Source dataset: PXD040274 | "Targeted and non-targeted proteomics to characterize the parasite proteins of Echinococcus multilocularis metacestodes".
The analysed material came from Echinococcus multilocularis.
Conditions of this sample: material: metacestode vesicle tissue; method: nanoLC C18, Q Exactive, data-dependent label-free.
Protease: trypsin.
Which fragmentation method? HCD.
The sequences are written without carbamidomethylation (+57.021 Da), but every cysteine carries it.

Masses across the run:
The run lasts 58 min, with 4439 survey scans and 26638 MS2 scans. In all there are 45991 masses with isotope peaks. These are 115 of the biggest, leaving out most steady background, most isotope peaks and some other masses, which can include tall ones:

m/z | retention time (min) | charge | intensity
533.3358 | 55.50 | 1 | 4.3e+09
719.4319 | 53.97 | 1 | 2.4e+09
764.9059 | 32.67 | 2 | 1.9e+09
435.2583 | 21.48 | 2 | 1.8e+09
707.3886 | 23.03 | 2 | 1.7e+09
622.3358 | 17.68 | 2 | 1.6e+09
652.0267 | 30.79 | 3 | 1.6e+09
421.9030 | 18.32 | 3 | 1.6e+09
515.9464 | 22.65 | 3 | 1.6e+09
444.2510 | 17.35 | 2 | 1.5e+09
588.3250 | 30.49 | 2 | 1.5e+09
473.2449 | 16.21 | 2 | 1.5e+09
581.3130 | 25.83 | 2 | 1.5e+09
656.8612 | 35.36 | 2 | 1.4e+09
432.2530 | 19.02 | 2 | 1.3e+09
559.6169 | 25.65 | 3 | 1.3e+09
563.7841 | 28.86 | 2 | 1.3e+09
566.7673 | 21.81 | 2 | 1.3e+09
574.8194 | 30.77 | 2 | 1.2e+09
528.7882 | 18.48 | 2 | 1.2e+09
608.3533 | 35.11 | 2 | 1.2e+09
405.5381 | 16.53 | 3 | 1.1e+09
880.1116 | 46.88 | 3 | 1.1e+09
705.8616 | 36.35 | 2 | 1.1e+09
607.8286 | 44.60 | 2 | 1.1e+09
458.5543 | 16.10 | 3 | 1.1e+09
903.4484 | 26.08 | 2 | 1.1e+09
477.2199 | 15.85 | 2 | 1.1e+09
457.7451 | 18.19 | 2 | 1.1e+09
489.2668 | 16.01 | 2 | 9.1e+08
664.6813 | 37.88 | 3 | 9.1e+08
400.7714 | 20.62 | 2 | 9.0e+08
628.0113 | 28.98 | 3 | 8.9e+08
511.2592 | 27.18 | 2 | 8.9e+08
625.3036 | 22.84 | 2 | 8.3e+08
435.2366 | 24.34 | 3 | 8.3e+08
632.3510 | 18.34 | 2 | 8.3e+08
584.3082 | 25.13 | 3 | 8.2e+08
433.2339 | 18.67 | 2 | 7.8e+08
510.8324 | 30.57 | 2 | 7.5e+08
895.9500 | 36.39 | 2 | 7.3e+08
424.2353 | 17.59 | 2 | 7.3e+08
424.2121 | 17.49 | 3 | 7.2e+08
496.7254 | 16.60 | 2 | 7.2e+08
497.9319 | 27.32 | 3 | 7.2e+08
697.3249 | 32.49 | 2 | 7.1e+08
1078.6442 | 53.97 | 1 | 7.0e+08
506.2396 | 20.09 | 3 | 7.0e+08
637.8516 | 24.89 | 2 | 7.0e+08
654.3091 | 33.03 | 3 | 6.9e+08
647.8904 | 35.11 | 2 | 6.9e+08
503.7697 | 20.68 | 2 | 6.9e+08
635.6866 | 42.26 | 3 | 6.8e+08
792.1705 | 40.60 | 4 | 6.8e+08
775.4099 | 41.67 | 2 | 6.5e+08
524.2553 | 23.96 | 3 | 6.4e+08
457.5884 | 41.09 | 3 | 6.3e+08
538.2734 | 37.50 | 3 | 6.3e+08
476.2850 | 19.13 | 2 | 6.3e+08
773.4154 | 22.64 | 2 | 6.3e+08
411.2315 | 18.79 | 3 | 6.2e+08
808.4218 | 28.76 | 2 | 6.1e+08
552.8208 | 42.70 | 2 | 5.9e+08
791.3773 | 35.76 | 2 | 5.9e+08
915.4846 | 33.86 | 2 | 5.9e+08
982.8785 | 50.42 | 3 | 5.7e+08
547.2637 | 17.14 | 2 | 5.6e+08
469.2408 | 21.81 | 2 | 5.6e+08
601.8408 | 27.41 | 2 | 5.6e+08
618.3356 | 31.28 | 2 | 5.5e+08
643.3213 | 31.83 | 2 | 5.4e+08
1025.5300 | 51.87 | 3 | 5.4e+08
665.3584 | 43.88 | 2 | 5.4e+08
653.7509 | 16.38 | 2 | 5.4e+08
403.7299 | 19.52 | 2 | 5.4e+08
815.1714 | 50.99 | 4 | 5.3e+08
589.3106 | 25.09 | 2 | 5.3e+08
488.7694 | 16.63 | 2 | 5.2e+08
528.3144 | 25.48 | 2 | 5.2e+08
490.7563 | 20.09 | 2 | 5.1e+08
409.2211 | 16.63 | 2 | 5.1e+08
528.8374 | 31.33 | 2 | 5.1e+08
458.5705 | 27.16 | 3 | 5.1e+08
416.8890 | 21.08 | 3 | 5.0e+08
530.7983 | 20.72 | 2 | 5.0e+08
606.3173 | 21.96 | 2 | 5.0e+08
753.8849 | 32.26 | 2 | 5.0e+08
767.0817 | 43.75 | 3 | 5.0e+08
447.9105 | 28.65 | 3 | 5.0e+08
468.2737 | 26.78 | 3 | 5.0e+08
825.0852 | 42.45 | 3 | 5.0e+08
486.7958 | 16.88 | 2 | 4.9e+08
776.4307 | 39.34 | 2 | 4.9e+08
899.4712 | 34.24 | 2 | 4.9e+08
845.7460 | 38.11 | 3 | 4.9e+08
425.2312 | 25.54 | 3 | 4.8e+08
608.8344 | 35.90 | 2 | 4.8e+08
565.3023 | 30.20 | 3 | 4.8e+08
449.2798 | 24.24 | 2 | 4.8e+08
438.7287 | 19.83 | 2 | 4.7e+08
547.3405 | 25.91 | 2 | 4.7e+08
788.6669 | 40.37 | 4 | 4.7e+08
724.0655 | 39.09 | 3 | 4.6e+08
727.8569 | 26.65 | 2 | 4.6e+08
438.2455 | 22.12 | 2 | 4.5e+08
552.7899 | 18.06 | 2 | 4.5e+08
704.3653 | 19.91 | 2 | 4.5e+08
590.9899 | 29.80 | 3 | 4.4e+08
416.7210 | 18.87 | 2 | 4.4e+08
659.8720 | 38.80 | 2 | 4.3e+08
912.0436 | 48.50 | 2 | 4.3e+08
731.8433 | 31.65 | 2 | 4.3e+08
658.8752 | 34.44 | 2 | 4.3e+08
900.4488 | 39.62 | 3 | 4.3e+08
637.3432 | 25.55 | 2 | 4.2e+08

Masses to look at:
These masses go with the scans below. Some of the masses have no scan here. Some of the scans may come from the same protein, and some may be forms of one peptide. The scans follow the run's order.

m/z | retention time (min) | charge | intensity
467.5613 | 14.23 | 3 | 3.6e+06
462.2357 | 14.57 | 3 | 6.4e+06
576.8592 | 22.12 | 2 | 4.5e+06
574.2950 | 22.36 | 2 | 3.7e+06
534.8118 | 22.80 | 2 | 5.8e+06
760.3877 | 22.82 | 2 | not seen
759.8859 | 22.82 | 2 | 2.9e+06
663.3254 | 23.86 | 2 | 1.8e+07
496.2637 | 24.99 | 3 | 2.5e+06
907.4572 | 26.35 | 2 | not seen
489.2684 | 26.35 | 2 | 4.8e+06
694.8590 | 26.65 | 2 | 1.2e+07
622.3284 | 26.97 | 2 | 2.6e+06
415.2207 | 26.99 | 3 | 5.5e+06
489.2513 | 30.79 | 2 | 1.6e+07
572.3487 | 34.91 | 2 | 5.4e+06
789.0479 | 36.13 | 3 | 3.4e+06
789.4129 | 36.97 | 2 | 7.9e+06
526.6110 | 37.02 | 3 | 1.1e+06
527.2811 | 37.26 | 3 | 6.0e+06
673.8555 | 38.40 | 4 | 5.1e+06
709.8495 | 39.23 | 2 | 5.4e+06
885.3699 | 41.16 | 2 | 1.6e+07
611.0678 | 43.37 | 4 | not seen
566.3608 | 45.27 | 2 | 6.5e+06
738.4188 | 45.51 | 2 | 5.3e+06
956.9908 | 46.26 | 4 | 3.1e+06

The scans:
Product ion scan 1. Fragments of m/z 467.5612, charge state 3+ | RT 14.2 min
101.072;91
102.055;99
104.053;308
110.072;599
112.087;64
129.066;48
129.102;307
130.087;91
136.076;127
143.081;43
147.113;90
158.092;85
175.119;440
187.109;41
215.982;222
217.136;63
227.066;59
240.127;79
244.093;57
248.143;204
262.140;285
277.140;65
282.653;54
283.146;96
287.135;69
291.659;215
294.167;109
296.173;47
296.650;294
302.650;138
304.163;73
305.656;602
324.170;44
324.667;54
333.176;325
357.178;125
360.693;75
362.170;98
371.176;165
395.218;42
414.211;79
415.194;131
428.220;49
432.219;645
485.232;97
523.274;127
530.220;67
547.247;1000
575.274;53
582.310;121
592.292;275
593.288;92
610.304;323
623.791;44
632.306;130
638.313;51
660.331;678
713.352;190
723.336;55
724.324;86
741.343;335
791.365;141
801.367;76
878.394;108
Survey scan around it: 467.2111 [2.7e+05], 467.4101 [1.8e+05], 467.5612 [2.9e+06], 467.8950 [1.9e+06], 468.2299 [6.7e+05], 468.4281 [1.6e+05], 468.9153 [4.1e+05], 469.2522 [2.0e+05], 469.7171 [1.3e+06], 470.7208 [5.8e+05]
Marked peaks:
y4: 547.25
y5: 660.33
y3: 432.22
b5^2: 305.66
immonium H: 110.07
y1: 175.12
b6: 741.34
b5: 610.30
immonium M: 104.05
b5-18^2: 296.65
b4^2: 262.14
b5-18: 592.29
a6: 713.35
b6^2: 371.18
y6: 791.37
y3-17: 415.19
y10^2: 632.31
b4: 523.27
internal-IDQ: 357.18
a5: 582.31
b2: 294.17
y7: 878.39
immonium E: 102.06
b6-18^2: 362.17
b8^2: 485.23
immonium Q: 101.07
b6-17: 724.32
y1-17: 158.09
y3-18: 414.21
y2: 304.16
y2-17: 287.14
y4-17: 530.22
b2-17: 277.14
immonium R-17: 112.09
internal-DQ: 244.09
b6-18: 723.34
y10-17^2: 623.79
b3: 395.22
Assignment: HRTQSMIDQER (confidence 99%)
From: Ubiquinol cytochrome c reductase Rieske (EmuJ_000421550, A0A068Y3Z5)

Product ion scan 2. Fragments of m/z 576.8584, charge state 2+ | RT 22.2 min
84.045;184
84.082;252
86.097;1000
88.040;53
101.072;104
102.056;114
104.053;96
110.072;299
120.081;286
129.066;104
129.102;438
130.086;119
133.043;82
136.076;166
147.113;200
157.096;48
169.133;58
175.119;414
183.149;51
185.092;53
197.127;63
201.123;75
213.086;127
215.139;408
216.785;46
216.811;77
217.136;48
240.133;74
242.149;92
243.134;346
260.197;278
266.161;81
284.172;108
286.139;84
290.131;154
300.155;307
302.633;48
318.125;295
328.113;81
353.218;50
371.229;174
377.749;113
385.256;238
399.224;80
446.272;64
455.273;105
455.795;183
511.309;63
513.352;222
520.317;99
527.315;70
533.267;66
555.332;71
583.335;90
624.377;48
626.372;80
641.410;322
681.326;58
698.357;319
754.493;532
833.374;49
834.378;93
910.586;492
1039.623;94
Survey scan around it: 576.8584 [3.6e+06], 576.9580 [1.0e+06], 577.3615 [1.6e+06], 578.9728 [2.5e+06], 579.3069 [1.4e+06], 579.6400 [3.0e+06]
Marked peaks:
immonium L/I: 86.10
y6: 754.49
y8: 910.59
internal-GV-28: 129.10
y1: 175.12
a2: 215.14
b2: 243.13
y5: 641.41
b3: 300.16
immonium K-17: 84.08
y3: 385.26
y4: 513.35
immonium E-18: 84.05
y8^2: 455.80
a4: 371.23
immonium E: 102.06
y6^2: 377.75
immonium Q: 101.07
y9^2: 520.32
y9: 1039.62
internal-LQ: 242.15
internal-EGV: 286.14
b4: 399.22
y9-18^2: 511.31
internal-GV: 157.10
y5-17: 624.38
Assignment: LEGVLQKPLR (confidence 99%)
From: Sorting and assembly machinery component 50 (EmuJ_000320200, A0A068Y267)

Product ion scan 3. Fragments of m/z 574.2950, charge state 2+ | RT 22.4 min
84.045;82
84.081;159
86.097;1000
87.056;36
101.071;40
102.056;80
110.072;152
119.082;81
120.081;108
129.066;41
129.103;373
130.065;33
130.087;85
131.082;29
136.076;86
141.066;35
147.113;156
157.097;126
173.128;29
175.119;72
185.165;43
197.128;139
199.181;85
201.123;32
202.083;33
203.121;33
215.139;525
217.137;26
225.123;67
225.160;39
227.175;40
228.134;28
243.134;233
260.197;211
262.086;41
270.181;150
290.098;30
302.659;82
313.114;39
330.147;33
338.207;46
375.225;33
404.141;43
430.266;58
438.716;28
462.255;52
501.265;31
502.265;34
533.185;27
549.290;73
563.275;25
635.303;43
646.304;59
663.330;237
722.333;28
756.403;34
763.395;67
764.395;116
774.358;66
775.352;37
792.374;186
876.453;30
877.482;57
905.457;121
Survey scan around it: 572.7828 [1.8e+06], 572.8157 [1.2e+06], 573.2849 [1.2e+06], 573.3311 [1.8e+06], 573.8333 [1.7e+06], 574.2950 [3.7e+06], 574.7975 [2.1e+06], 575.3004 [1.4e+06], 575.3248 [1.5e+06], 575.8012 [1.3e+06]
Marked peaks:
immonium L/I: 86.10
a2: 215.14
y1-18: 129.10
y6: 663.33
b2: 243.13
y2: 260.20
y7: 792.37
immonium K-17: 84.08
y1: 147.11
y8: 905.46
y1-17: 130.09
internal-LL-28: 199.18
immonium E-18: 84.05
a1: 102.06
y5: 549.29
b2-18: 225.12
y7-18: 774.36
y6-17: 646.30
y4: 462.26
b3-18: 338.21
internal-NSSD: 404.14
internal-LL: 227.18
y7-17: 775.35
immonium N: 87.06
y3: 375.23
internal-NS: 202.08
y9-17^2: 501.27
internal-SSD: 290.10
Assignment: ELLENSSDLK (confidence 99%)
From: Sorting and assembly machinery component 50 (EmuJ_000320200, A0A068Y267)

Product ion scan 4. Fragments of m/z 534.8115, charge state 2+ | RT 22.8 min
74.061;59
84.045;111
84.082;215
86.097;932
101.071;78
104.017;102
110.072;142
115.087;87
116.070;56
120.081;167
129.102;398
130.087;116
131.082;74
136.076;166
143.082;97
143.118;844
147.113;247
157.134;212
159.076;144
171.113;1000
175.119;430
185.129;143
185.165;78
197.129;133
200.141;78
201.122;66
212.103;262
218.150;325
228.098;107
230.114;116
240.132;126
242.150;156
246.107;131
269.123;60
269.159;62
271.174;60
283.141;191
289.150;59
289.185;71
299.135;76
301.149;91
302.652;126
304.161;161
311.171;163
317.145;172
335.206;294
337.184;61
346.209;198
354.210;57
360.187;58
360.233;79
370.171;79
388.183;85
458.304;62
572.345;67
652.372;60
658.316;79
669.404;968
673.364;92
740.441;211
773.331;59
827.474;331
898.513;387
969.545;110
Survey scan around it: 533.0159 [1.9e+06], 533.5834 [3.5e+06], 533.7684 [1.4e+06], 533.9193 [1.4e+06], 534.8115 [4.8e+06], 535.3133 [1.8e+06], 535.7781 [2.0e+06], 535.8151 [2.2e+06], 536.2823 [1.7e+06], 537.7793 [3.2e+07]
Marked peaks:
b2: 171.11
y6: 669.40
immonium L/I: 86.10
a2: 143.12
y1: 175.12
y9: 898.51
y8: 827.47
y6^2: 335.21
internal-PN: 212.10
y7: 740.44
internal-APN: 283.14
b4-18: 311.17
b3: 242.15
internal-AS: 159.08
internal-AAS: 230.11
y10: 969.55
internal-AA: 143.08
internal-AASA: 301.15
internal-AA-28: 115.09
internal-SAPN: 370.17
internal-AS-28: 131.08
y4: 458.30
internal-PNG: 269.12
y6-17: 652.37
y2-17: 271.17
Assignment: VAASAPNGILR (confidence 99%)
From: Clathrin heavy chain (EmuJ_000122200, A0A087VZ25)

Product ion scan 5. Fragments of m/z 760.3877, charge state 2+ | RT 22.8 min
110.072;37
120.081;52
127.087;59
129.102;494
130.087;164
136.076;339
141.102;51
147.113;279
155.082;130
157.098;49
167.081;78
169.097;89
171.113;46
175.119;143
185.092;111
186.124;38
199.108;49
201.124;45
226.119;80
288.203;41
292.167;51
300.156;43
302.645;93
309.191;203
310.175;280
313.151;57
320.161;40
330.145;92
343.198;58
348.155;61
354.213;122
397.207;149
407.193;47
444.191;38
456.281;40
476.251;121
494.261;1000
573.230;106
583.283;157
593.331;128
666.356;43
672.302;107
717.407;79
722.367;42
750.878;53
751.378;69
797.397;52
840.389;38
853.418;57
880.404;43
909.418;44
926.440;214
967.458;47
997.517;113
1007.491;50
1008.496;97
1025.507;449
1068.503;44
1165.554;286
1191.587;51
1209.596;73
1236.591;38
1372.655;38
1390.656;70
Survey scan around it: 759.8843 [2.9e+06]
Marked peaks:
y4: 494.26
y1-18: 129.10
b10: 1025.51
immonium Y: 136.08
y10: 1165.55
y2: 310.18
y1: 147.11
b9: 926.44
y1-17: 130.09
y10^2: 583.28
y3: 397.21
internal-GP: 155.08
y5: 593.33
b4: 354.21
y4-18: 476.25
a10: 997.52
internal-PS: 185.09
internal-PTNMEV: 672.30
internal-PTNME: 573.23
b10-18 M+1: 1008.50
internal-PSY-18: 330.15
b2-17: 169.10
internal-GPA: 226.12
internal-PS-18: 167.08
b12: 1209.60
y13: 1390.66
precursor-17^2: 751.38
internal-PSY: 348.16
internal-GP-28: 127.09
y7: 853.42
internal-PTN: 313.15
precursor-18^2: 750.88
b8: 797.40
b12-18: 1191.59
y2-18: 292.17
b10-18: 1007.49
internal-PT: 199.11
internal-PS-28: 157.10
y8: 967.46
internal-PT-28: 171.11
y9: 1068.50
b9-17: 909.42
b7: 666.36
y6: 722.37
internal-PTNM: 444.19
y11: 1236.59
b2: 186.12
b13: 1372.66
Assignment: KGPAPTNMEVPSYK at M+1 (confidence 99%)
From: Ubiquinol cytochrome c reductase Rieske (EmuJ_000421550, A0A068Y3Z5)

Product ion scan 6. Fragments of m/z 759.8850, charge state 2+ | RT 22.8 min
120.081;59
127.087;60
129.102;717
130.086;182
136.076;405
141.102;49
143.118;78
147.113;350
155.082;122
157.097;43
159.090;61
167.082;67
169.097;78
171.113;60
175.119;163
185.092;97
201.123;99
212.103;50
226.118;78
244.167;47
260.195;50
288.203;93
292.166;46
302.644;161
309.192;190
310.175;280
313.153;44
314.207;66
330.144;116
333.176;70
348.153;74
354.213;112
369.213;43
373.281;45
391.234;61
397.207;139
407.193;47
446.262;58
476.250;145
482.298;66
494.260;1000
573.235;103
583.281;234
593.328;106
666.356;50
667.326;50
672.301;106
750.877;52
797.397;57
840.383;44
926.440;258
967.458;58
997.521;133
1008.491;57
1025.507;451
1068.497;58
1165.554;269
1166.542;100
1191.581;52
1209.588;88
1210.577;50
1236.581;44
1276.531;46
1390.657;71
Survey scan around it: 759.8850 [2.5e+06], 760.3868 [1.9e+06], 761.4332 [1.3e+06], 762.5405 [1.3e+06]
Marked peaks:
y4: 494.26
y1-18: 129.10
b10: 1025.51
immonium Y: 136.08
y1: 147.11
y2: 310.18
y10: 1165.55
b9: 926.44
y10^2: 583.28
y1-17: 130.09
y4-18: 476.25
y3: 397.21
internal-GP: 155.08
internal-PSY-18: 330.14
b4: 354.21
internal-PTNMEV: 672.30
y5: 593.33
internal-PTNME: 573.24
internal-PS: 185.09
b12: 1209.59
b2-17: 169.10
internal-GPA: 226.12
internal-PSY: 348.15
y13: 1390.66
internal-PS-18: 167.08
internal-GP-28: 127.09
y9: 1068.50
y8: 967.46
b8: 797.40
b12-18: 1191.58
precursor-18^2: 750.88
b7: 666.36
y12^2: 667.33
y2-18: 292.17
internal-PTN: 313.15
y11: 1236.58
internal-PS-28: 157.10
Assignment: KGPAPTNMEVPSYK (confidence 99%)
From: Ubiquinol cytochrome c reductase Rieske (EmuJ_000421550, A0A068Y3Z5)

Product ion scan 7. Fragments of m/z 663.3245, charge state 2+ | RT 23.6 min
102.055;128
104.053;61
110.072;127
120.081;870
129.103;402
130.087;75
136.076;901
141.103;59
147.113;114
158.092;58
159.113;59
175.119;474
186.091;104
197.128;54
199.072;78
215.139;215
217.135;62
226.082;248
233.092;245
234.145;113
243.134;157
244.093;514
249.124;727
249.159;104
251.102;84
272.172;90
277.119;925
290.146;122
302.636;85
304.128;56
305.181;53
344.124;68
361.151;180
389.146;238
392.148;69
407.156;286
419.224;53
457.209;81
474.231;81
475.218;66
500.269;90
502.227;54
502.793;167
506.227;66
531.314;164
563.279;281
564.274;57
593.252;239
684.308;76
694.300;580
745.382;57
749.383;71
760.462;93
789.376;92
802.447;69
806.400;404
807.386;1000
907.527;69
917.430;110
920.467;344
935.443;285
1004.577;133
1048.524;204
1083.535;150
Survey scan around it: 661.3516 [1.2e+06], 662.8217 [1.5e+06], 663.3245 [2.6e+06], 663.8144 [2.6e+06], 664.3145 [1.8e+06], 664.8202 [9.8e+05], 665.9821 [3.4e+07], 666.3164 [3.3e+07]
Marked peaks:
b2: 277.12
immonium F: 120.08
a2: 249.12
y9: 806.40
y1-18: 129.10
y10: 935.44
y6: 563.28
y11: 1048.52
immonium E: 102.06
y1: 147.11
y2: 234.15
y10-18: 917.43
y9-17: 789.38
y1-17: 130.09
y8: 749.38
y4: 419.22
y3: 305.18
Assignment: FEIEGSVGSNASK at M+1 (confidence 99%)
From: Sorting and assembly machinery component 50 (EmuJ_000320200, A0A068Y267)

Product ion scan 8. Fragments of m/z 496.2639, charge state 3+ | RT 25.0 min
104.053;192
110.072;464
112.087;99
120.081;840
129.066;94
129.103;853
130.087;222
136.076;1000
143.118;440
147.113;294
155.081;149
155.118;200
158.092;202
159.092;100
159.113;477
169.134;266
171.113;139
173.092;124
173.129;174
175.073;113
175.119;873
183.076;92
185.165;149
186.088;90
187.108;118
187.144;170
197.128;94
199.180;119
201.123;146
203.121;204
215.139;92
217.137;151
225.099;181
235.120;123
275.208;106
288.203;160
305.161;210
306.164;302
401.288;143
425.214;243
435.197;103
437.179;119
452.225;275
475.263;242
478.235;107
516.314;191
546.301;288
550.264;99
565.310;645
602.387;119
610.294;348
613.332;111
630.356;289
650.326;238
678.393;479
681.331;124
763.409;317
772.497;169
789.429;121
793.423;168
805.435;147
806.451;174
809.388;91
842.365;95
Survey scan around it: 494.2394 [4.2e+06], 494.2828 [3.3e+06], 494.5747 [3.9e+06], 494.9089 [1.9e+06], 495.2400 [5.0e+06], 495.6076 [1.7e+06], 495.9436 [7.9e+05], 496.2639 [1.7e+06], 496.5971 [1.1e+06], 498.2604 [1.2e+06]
Marked peaks:
immonium Y: 136.08
y1: 175.12
y4: 565.31
y5: 678.39
immonium H: 110.07
b6: 610.29
y3: 452.23
b4: 425.21
y1-17: 158.09
b2: 225.10
y6: 806.45
b7: 681.33
y6-17: 789.43
y3-17: 435.20
immonium R-17: 112.09
b8: 809.39
Assignment: HSSLANAQIINYR (confidence 99%)
From: Clathrin heavy chain (EmuJ_000122200, A0A087VZ25)

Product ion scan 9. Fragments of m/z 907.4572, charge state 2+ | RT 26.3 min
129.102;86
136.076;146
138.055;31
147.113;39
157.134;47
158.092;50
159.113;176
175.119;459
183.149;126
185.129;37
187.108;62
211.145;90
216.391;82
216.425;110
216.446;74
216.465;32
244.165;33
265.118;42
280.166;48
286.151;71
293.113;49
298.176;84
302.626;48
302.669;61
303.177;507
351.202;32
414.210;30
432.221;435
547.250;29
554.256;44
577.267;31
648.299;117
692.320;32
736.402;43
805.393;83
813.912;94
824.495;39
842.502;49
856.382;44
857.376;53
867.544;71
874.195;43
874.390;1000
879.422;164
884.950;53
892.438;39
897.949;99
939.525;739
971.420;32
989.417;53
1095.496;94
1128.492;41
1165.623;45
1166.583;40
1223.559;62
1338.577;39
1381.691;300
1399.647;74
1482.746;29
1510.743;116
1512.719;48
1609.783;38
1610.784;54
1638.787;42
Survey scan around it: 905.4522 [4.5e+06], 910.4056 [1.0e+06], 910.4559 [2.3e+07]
Marked peaks:
y7: 874.39
b9: 939.53
y2: 303.18
y1: 175.12
y3: 432.22
b13: 1381.69
a2: 159.11
internal-PL-28: 183.15
y5: 648.30
b14: 1510.74
precursor-18^2: 897.95
y14^2: 813.91
internal-PL: 211.15
internal-PLS: 298.18
y14-17^2: 805.39
y12-17: 1399.65
y2-17: 286.15
b2: 187.11
y14-17 M+1: 1610.78
y8: 989.42
y1-17: 158.09
y13-17: 1512.72
internal-PLS-18: 280.17
internal-AL-28: 157.13
b11: 1165.62
y7-18: 856.38
b15: 1638.79
y9-17: 1128.49
b8: 824.50
y14-17: 1609.78
internal-AL: 185.13
y3-18: 414.21
a14: 1482.75
y4: 547.25
Assignment: SVPLSALRDPETDEQR at M+1 (confidence 99%)
From: Ubiquinol cytochrome c reductase Rieske (EmuJ_000421550, A0A068Y3Z5)

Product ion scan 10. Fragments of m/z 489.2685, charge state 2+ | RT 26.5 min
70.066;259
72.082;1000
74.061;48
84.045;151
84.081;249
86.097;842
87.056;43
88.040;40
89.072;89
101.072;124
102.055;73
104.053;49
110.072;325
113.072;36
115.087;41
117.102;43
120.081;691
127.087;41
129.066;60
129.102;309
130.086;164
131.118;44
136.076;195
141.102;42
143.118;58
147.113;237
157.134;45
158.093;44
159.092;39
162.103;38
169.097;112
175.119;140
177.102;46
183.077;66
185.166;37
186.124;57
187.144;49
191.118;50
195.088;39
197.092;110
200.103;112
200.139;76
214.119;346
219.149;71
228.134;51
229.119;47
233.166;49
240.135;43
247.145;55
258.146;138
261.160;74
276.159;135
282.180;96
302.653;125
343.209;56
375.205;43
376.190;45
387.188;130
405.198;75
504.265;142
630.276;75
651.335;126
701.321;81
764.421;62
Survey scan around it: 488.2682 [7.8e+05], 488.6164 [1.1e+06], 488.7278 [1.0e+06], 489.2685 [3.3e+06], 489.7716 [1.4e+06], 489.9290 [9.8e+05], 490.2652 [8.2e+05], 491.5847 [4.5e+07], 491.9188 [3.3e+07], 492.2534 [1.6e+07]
Marked peaks:
immonium V: 72.08
immonium L/I: 86.10
immonium F: 120.08
b2: 214.12
y1-18: 129.10
immonium K-17: 84.08
y1: 147.11
y1-17: 130.09
immonium E-18: 84.05
y4: 504.27
y2-18: 258.15
y2: 276.16
y3-18: 387.19
y5: 651.34
b2-17: 197.09
internal-NI-28: 200.14
y3: 405.20
internal-IF: 261.16
immonium E: 102.06
internal-FV-28: 219.15
y6: 764.42
a2: 186.12
internal-FV: 247.15
internal-NI: 228.13
internal-IF-28: 233.17
internal-VE: 229.12
internal-NIF: 375.21
immonium N: 87.06
Assignment: VNIFVEEK (confidence 99%)
From: Sorting and assembly machinery component 50 (EmuJ_000320200, A0A068Y267)

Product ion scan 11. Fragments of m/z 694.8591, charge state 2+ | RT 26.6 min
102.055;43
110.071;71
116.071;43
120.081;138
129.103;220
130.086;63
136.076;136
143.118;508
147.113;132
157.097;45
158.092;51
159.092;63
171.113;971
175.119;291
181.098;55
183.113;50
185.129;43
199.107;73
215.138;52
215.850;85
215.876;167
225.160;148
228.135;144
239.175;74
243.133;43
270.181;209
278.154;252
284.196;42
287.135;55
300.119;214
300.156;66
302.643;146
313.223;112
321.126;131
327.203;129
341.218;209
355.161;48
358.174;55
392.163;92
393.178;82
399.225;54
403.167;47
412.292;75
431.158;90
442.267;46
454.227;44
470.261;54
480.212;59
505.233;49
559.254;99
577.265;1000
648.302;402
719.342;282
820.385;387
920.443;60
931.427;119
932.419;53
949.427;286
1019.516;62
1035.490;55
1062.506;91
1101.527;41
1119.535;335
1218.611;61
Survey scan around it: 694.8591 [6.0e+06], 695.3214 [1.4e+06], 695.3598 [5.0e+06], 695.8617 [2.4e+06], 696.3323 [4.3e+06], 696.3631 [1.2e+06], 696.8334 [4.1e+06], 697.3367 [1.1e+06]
Marked peaks:
y5: 577.27
b2: 171.11
a2: 143.12
y6: 648.30
y8: 820.39
y11: 1119.54
y9: 949.43
y7: 719.34
y2: 278.15
y1-18: 129.10
internal-PSD: 300.12
b3: 270.18
internal-AVGL: 341.22
internal-AVG: 228.14
y1: 147.11
b4: 327.20
y9-18: 931.43
y5-18: 559.25
y10: 1062.51
internal-PSDM: 431.16
y3: 393.18
internal-GLE: 300.16
y1-17: 130.09
y12: 1218.61
y4: 480.21
internal-VGLE: 399.23
internal-LE-28: 215.14
internal-VG: 157.10
immonium E: 102.06
internal-LE: 243.13
y11-18: 1101.53
Assignment: VAVGLETAAPSDMK (confidence 99%)
From: Sorting and assembly machinery component 50 (EmuJ_000320200, A0A068Y267)

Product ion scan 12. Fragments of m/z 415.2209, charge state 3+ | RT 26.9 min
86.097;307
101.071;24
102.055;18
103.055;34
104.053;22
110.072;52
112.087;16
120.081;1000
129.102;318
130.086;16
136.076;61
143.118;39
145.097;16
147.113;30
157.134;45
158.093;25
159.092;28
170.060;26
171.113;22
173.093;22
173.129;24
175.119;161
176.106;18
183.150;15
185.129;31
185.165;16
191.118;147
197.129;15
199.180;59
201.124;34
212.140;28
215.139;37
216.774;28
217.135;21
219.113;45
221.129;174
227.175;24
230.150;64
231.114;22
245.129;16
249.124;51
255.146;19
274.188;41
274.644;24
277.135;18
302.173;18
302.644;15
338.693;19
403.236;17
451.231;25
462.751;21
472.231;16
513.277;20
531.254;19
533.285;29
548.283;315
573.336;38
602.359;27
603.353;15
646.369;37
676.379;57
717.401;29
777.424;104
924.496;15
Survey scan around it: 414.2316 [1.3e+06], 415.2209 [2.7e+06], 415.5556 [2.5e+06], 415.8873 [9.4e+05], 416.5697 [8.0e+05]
Marked peaks:
immonium F: 120.08
y4: 548.28
internal-TF-28: 221.13
y1: 175.12
a2: 191.12
y6: 777.42
internal-TK: 230.15
y5: 676.38
internal-TF: 249.12
b2: 219.11
internal-TK-18: 212.14
y1-17: 158.09
y3: 451.23
y4^2: 274.64
internal-AT: 173.09
internal-TF-18: 231.11
y7^2: 462.75
internal-PF-28: 217.14
y8^2: 513.28
y5^2: 338.69
y4-17: 531.25
immonium E: 102.06
internal-AT-28: 145.10
immonium R-17: 112.09
internal-PF: 245.13
y7: 924.50
Assignment: FATFTKPFER (confidence 99%)
From: Sorting and assembly machinery component 50 (EmuJ_000320200, A0A068Y267)

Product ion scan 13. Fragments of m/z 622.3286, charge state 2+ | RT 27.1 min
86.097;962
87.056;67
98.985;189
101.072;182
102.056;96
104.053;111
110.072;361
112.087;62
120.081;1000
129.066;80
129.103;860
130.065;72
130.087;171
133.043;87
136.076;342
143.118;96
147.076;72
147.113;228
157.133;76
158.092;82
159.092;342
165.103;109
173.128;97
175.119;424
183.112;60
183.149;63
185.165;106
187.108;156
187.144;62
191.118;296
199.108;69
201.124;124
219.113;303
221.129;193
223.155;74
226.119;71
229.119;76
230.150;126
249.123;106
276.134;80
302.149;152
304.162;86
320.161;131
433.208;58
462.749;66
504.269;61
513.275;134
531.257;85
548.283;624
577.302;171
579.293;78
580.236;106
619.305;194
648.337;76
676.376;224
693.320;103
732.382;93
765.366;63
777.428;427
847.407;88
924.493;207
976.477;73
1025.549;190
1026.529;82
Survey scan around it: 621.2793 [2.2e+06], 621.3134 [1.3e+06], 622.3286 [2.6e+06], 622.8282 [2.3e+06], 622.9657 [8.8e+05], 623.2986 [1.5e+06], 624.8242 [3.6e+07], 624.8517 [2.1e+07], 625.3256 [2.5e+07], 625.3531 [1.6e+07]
Same neutral mass as scan 12, at another charge and at about the same time. Shared peaks include that scan's b2, y1, y4, y5, y6, y7, y7^2 and y8^2.
Marked peaks:
immonium F: 120.08
y4: 548.28
y6: 777.43
y1: 175.12
b2: 219.11
a2: 191.12
y5: 676.38
y7: 924.49
y8: 1025.55
b3-18: 302.15
y8^2: 513.28
b3: 320.16
immonium E: 102.06
y2: 304.16
y4-17: 531.26
y1-17: 158.09
y7^2: 462.75
immonium R-17: 112.09
y8-18^2: 504.27
Assignment: FATFTKPFER (confidence 99%)
From: Sorting and assembly machinery component 50 (EmuJ_000320200, A0A068Y267)

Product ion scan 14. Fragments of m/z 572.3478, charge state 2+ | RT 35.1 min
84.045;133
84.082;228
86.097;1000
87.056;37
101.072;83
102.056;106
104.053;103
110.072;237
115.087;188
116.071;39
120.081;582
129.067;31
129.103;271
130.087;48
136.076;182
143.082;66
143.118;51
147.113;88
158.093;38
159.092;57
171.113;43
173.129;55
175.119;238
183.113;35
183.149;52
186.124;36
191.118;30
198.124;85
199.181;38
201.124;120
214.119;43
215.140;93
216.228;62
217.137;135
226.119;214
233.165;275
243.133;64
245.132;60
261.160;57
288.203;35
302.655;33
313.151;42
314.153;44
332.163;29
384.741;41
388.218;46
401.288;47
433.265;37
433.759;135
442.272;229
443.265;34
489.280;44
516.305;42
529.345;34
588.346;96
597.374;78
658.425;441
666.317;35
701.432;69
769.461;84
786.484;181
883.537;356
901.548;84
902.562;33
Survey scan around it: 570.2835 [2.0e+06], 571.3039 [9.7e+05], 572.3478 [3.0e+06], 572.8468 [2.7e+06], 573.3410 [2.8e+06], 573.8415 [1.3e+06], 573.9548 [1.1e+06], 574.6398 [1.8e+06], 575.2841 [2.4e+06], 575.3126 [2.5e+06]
Marked peaks:
immonium L/I: 86.10
immonium F: 120.08
y6: 658.43
y8: 883.54
a2: 233.17
y1: 175.12
y8^2: 442.27
internal-PQ: 226.12
y7: 786.48
y8-17^2: 433.76
immonium Q-17: 84.05
internal-PQ-28: 198.12
y7-17: 769.46
immonium Q: 101.07
b2: 261.16
internal-GI-28: 143.12
y3: 401.29
internal-GI: 171.11
internal-PQS: 313.15
y7-18^2: 384.74
y1-17: 158.09
y8-18^2: 433.27
y2: 288.20
Assignment: IFPQSGILLR (confidence 99%)
From: Sorting and assembly machinery component 50 (EmuJ_000320200, A0A068Y267)
Likely co-fragmented peptide: MLSLIVVSQR (2+), giving b2 245.13, b3 332.16, y4 489.28, y5 588.35, y6 701.43, y8 901.55

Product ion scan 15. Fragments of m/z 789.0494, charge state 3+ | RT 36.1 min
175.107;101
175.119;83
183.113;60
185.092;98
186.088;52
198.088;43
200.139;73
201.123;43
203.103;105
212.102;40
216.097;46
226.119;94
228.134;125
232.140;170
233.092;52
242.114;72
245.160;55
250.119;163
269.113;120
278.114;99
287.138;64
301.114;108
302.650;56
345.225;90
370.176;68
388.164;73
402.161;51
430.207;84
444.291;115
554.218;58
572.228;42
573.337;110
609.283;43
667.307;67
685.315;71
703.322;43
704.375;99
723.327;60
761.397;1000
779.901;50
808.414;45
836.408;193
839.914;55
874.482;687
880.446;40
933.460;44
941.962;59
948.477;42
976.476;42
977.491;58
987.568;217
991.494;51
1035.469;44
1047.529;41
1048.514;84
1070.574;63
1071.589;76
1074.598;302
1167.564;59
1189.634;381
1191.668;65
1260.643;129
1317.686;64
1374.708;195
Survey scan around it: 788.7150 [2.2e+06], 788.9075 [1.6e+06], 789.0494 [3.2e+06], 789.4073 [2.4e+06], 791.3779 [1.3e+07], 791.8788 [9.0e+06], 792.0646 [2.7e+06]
Marked peaks:
b8: 836.41
b3: 228.13
y2: 269.11
b20^2: 1048.51
a3: 200.14
b4: 388.16
b7: 723.33
b18^2: 941.96
b16^2: 839.91
b19^2: 991.49
a8: 808.41
b9: 933.46
Assignment: GAVCPTHLPKPGFQMGFGVNYS at M+1 (confidence 90%)
From: Sorting and assembly machinery component 50 (EmuJ_000320200, A0A068Y267)

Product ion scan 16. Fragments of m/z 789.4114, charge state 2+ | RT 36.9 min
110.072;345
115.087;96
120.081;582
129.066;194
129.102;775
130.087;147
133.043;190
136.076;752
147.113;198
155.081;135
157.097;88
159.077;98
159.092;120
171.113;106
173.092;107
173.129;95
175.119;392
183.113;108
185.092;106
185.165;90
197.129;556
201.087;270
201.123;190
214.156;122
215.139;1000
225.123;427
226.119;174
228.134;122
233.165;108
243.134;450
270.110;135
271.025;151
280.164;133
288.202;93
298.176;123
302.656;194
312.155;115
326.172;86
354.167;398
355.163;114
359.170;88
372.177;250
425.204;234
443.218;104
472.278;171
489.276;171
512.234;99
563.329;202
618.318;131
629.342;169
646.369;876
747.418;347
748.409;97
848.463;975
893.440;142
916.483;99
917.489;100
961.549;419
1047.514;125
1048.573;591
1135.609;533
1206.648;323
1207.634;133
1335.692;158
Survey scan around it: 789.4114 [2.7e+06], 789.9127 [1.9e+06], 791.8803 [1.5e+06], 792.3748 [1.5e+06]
Marked peaks:
a2: 215.14
y7: 848.46
y5: 646.37
y9: 1048.57
immonium F: 120.08
y10: 1135.61
b2: 243.13
b2-18: 225.12
y8: 961.55
b3-18: 354.17
y1: 175.12
y6: 747.42
y11: 1206.65
internal-EA: 201.09
b3: 372.18
b4-18: 425.20
internal-SL: 201.12
y8-18^2: 472.28
y5-17: 629.34
y12: 1335.69
internal-NL: 228.13
internal-SL-18: 183.11
internal-EA-28: 173.09
b4: 443.22
b5-18: 512.23
internal-AS: 159.08
internal-SL-28: 173.13
y2: 288.20
internal-PFN: 359.17
Assignment: EIEASSLTTPFNLR (confidence 99%)
From: Sorting and assembly machinery component 50 (EmuJ_000320200, A0A068Y267)

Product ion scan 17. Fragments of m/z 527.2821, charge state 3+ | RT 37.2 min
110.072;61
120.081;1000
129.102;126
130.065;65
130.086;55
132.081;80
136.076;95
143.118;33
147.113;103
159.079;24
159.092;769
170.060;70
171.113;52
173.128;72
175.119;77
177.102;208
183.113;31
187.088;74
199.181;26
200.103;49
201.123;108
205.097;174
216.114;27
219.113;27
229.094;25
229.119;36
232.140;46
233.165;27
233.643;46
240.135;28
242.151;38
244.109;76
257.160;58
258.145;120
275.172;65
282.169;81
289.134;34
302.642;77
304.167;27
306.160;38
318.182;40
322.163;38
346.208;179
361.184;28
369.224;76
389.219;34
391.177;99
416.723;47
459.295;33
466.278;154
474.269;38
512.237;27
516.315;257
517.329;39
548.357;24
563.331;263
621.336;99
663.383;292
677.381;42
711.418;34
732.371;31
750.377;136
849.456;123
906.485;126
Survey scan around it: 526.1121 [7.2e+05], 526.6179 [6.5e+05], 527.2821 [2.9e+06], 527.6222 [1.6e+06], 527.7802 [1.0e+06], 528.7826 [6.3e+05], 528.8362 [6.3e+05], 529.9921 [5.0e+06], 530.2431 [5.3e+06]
Marked peaks:
immonium F: 120.08
y5: 563.33
y4: 466.28
b2: 201.12
y5^2: 282.17
y1: 175.12
y3: 369.22
a2: 173.13
y4^2: 233.64
internal-PPPP: 389.22
b2-18: 183.11
Assignment: LSEELAFLNPPPPR (confidence 65%)
From: Sorting and assembly machinery component 50 (EmuJ_000320200, A0A068Y267), if the peptide is right

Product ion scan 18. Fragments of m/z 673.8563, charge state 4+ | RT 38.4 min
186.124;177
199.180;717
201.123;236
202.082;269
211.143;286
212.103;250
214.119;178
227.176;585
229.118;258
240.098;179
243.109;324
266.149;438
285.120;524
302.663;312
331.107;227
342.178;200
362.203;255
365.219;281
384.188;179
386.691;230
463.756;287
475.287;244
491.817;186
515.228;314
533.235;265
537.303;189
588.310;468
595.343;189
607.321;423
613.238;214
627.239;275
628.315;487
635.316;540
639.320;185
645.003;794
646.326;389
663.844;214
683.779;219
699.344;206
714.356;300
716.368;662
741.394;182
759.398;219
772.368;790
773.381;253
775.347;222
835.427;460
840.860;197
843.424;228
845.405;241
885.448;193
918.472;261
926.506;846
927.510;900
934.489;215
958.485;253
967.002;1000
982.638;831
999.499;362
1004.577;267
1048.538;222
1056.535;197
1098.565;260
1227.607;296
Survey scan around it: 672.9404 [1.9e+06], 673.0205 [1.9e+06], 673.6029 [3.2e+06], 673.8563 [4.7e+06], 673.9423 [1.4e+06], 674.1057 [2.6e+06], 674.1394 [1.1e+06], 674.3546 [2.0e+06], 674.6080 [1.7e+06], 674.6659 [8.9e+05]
Marked peaks: nothing assigned
Assignment: unidentified

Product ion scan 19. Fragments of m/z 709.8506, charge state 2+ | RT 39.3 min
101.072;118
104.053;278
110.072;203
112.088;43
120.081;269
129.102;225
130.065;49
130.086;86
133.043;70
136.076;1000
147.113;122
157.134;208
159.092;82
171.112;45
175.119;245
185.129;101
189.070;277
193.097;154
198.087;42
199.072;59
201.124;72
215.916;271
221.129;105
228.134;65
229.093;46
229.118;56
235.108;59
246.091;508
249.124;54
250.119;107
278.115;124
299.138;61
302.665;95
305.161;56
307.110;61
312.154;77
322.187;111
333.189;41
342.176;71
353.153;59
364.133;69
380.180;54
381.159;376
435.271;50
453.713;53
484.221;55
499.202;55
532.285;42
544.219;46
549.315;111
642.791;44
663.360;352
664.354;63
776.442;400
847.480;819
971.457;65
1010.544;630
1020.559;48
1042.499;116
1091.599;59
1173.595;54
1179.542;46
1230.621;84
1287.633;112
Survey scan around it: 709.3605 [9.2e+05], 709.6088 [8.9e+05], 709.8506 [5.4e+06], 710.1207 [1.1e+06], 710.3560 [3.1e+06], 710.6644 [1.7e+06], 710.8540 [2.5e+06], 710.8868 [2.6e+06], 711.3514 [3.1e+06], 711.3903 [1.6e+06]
Marked peaks:
immonium Y: 136.08
y7: 847.48
y8: 1010.54
b3: 246.09
y6: 776.44
y5: 663.36
immonium M: 104.05
b2: 189.07
immonium F: 120.08
y1: 175.12
internal-AL-28: 157.13
internal-GGY: 278.12
y2: 322.19
y4: 549.32
internal-AL: 185.13
y10: 1230.62
internal-LNN: 342.18
internal-LN: 228.13
internal-YA: 235.11
y2-17: 305.16
y9: 1173.60
y3: 435.27
internal-NN: 229.09
immonium R-17: 112.09
y4-17: 532.29
Assignment: MGGYYALNNIFR (confidence 99%)
From: Sorting and assembly machinery component 50 (EmuJ_000320200, A0A068Y267)

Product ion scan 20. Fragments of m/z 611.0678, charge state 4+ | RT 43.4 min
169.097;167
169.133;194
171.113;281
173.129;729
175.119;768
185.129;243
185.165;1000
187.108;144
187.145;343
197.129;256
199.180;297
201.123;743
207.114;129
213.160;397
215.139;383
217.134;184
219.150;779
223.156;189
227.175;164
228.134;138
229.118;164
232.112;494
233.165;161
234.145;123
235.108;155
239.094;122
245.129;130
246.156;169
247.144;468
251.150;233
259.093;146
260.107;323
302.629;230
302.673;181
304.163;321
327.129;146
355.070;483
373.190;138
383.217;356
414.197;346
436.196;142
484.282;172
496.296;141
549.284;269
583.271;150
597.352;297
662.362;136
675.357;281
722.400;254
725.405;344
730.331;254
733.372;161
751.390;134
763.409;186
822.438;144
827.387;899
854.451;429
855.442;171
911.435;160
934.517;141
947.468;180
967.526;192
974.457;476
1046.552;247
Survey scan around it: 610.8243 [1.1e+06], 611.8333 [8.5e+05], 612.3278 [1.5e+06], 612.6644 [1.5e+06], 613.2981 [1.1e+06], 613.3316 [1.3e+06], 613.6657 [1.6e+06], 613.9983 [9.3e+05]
Marked peaks:
a2: 185.17
y1: 175.12
y7: 854.45
b2: 213.16
y3: 383.22
y6: 725.41
y5: 597.35
y8: 967.53
y2: 246.16
y4: 496.30
Assignment: VLTVGHFFSVEEELEQTIHAR (confidence 90%)
From: Mastin (EmuJ_000085400, A0A087VY24)

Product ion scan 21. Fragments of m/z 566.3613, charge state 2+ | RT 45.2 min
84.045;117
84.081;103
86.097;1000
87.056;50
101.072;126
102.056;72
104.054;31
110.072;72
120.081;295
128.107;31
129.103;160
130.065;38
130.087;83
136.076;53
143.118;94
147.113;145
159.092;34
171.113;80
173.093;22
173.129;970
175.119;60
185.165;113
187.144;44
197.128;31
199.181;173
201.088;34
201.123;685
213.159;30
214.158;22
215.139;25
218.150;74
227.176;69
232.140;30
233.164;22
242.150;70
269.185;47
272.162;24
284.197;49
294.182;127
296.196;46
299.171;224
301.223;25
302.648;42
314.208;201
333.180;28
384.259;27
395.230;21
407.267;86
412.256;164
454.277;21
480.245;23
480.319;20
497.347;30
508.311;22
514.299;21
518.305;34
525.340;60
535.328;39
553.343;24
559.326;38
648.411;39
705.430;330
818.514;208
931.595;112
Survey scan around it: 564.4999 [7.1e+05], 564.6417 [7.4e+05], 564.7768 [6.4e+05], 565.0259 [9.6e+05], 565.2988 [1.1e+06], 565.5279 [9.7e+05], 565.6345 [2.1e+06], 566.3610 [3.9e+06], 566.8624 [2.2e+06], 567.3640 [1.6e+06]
Marked peaks:
immonium L/I: 86.10
a2: 173.13
b2: 201.12
y6: 705.43
immonium F: 120.08
internal-GLQ: 299.17
y7: 818.51
b3: 314.21
internal-LL-28: 199.18
internal-LGLQ: 412.26
y1-18: 129.10
y1: 147.11
y2: 294.18
immonium Q: 101.07
immonium Q-17: 84.05
y8: 931.60
immonium K-17: 84.08
internal-LG-28: 143.12
y3: 407.27
y1-17: 130.09
internal-LG: 171.11
internal-LQ: 242.15
internal-LL: 227.18
internal-LLG: 284.20
b3-18: 296.20
y5: 648.41
y4: 535.33
Assignment: SLLLGLQIFK (confidence 99%)
From: Sorting and assembly machinery component 50 (EmuJ_000320200, A0A068Y267)

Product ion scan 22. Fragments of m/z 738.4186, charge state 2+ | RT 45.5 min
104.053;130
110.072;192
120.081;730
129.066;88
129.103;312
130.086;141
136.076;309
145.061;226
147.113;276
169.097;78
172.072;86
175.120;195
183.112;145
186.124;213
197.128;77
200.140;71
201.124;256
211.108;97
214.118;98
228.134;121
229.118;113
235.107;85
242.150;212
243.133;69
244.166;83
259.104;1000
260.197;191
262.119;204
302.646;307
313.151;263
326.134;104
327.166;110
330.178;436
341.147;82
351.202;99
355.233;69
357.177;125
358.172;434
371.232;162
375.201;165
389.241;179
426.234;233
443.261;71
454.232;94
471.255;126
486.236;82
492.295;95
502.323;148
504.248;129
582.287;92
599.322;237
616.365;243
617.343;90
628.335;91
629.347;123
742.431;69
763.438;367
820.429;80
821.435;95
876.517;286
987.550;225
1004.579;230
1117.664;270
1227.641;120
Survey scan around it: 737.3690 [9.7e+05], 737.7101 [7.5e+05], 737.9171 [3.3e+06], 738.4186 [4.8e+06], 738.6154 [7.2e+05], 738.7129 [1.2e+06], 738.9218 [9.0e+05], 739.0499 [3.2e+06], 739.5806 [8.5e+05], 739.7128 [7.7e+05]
Marked peaks:
b3: 259.10
immonium F: 120.08
a4: 330.18
b4: 358.17
y6: 763.44
y1-18: 129.10
y7: 876.52
y1: 147.11
y9: 1117.66
y5: 616.37
b6: 599.32
y8: 1004.58
b2: 145.06
y8-17: 987.55
internal-NV-28: 186.12
internal-LQ: 242.15
internal-FN: 262.12
y2: 260.20
y3: 389.24
internal-IFN: 375.20
y3-18: 371.23
y4: 502.32
y1-17: 130.09
internal-FNIE: 504.25
b5: 471.26
internal-NIE: 357.18
internal-NI: 228.13
internal-NV: 214.12
b5-17: 454.23
b6-17: 582.29
internal-GN: 172.07
b4-17: 341.15
internal-NI-28: 200.14
a5: 443.26
internal-LQI: 355.23
internal-IE: 243.13
Assignment: SGNVLQIFNIELK at M+1 (confidence 99%)
From: Clathrin heavy chain (EmuJ_000122200, A0A087VZ25)

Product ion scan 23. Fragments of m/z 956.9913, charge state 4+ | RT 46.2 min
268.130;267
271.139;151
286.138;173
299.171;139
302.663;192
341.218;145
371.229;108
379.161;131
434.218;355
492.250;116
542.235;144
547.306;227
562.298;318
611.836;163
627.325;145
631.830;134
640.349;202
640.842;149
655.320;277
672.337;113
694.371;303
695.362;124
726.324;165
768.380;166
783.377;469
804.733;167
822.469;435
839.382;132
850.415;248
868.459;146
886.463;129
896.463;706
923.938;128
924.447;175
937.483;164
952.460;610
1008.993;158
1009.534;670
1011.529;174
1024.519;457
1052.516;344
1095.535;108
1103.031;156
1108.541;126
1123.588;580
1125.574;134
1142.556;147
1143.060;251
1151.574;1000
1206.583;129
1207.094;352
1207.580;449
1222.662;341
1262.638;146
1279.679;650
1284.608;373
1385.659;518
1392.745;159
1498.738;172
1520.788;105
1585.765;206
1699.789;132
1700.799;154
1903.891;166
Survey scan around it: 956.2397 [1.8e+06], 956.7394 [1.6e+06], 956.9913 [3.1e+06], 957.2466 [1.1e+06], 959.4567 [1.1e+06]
Marked peaks:
y20^2: 1151.57
b7: 896.46
b8: 1009.53
b11: 1279.68
y16^2: 952.46
b9: 1123.59
y11: 1385.66
b6: 783.38
y8: 1024.52
y6: 822.47
y10: 1284.61
y3: 434.22
y21-17^2: 1207.09
y18^2: 1052.52
b10: 1222.66
b9^2: 562.30
y5: 694.37
b5: 655.32
internal-PTS-18: 268.13
y20-17^2: 1143.06
y14^2: 850.42
y4: 547.31
y13: 1585.77
b11^2: 640.35
y15^2 M+1: 924.45
internal-PTS: 286.14
y12: 1498.74
y16: 1903.89
y7: 937.48
b10^2: 611.84
b12: 1392.75
y17^2: 1008.99
y19^2: 1103.03
y14 M+1: 1700.80
internal-NVG: 271.14
y20-18^2: 1142.56
b11-17: 1262.64
internal-LLN: 341.22
a5: 627.33
b4: 542.24
internal-GIQ: 299.17
b11-17^2: 631.83
y14: 1699.79
y21-18^2: 1206.58
y15^2: 923.94
Assignment: FQEHLQLLNVGIQPTSIGFNSLTMESDKFICVR at M+3 (confidence 95%)
From: Clathrin heavy chain (EmuJ_000122200, A0A087VZ25)

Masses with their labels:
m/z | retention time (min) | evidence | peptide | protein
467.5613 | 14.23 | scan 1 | HRTQSMIDQER | Ubiquinol cytochrome c reductase Rieske (A0A068Y3Z5)
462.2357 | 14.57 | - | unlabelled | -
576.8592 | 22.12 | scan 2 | LEGVLQKPLR | Sorting and assembly machinery component 50 (A0A068Y267)
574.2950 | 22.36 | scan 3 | ELLENSSDLK | Sorting and assembly machinery component 50 (A0A068Y267)
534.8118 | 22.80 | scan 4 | VAASAPNGILR | Clathrin heavy chain (A0A087VZ25)
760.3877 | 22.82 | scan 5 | KGPAPTNMEVPSYK at M+1 | Ubiquinol cytochrome c reductase Rieske (A0A068Y3Z5)
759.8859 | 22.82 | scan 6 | KGPAPTNMEVPSYK | Ubiquinol cytochrome c reductase Rieske (A0A068Y3Z5)
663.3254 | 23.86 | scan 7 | FEIEGSVGSNASK at M+1 | Sorting and assembly machinery component 50 (A0A068Y267)
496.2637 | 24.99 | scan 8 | HSSLANAQIINYR | Clathrin heavy chain (A0A087VZ25)
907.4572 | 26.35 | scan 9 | SVPLSALRDPETDEQR at M+1 | Ubiquinol cytochrome c reductase Rieske (A0A068Y3Z5)
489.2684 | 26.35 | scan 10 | VNIFVEEK | Sorting and assembly machinery component 50 (A0A068Y267)
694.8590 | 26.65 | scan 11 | VAVGLETAAPSDMK | Sorting and assembly machinery component 50 (A0A068Y267)
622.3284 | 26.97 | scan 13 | FATFTKPFER | Sorting and assembly machinery component 50 (A0A068Y267)
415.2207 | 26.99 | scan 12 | FATFTKPFER | Sorting and assembly machinery component 50 (A0A068Y267)
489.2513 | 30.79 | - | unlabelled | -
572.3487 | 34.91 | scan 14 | IFPQSGILLR | Sorting and assembly machinery component 50 (A0A068Y267)
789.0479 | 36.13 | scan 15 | GAVCPTHLPKPGFQMGFGVNYS at M+1 | Sorting and assembly machinery component 50 (A0A068Y267)
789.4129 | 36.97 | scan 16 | EIEASSLTTPFNLR | Sorting and assembly machinery component 50 (A0A068Y267)
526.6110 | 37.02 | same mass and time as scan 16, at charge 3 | EIEASSLTTPFNLR | Sorting and assembly machinery component 50 (A0A068Y267)
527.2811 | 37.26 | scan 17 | LSEELAFLNPPPPR (uncertain) | Sorting and assembly machinery component 50 (A0A068Y267), if the peptide is right
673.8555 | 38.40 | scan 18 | unlabelled | -
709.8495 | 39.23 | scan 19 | MGGYYALNNIFR | Sorting and assembly machinery component 50 (A0A068Y267)
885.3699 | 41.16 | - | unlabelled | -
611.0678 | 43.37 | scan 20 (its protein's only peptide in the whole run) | VLTVGHFFSVEEELEQTIHAR | Mastin (A0A087VY24) (rests on one peptide)
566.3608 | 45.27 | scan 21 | SLLLGLQIFK | Sorting and assembly machinery component 50 (A0A068Y267)
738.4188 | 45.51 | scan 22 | SGNVLQIFNIELK at M+1 | Clathrin heavy chain (A0A087VZ25)
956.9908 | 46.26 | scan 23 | FQEHLQLLNVGIQPTSIGFNSLTMESDKFICVR at M+3 | Clathrin heavy chain (A0A087VZ25)

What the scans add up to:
- Scans 1, 5, 6 and 9: 3 peptides of Ubiquinol cytochrome c reductase Rieske (EmuJ_000421550, A0A068Y3Z5). These scans cover residues 175-201 and 248-261 of its 290 residues.
- Scans 2, 3, 7, 10, 11, 12, 13, 14, 15, 16, 19 and 21: 11 peptides of Sorting and assembly machinery component 50 (EmuJ_000320200, A0A068Y267). These scans cover residues 47-66, 86-93, 112-123, 128-140, 143-152, 204-217, 241-250, 265-278, 285-294 and 470-491 of its 491 residues. Scan 17 may belong here too.
- Scans 4, 8, 22 and 23: 4 peptides of Clathrin heavy chain (EmuJ_000122200, A0A087VZ25). These scans cover residues 9-41, 84-96, 145-157 and 383-393 of its 1680 residues.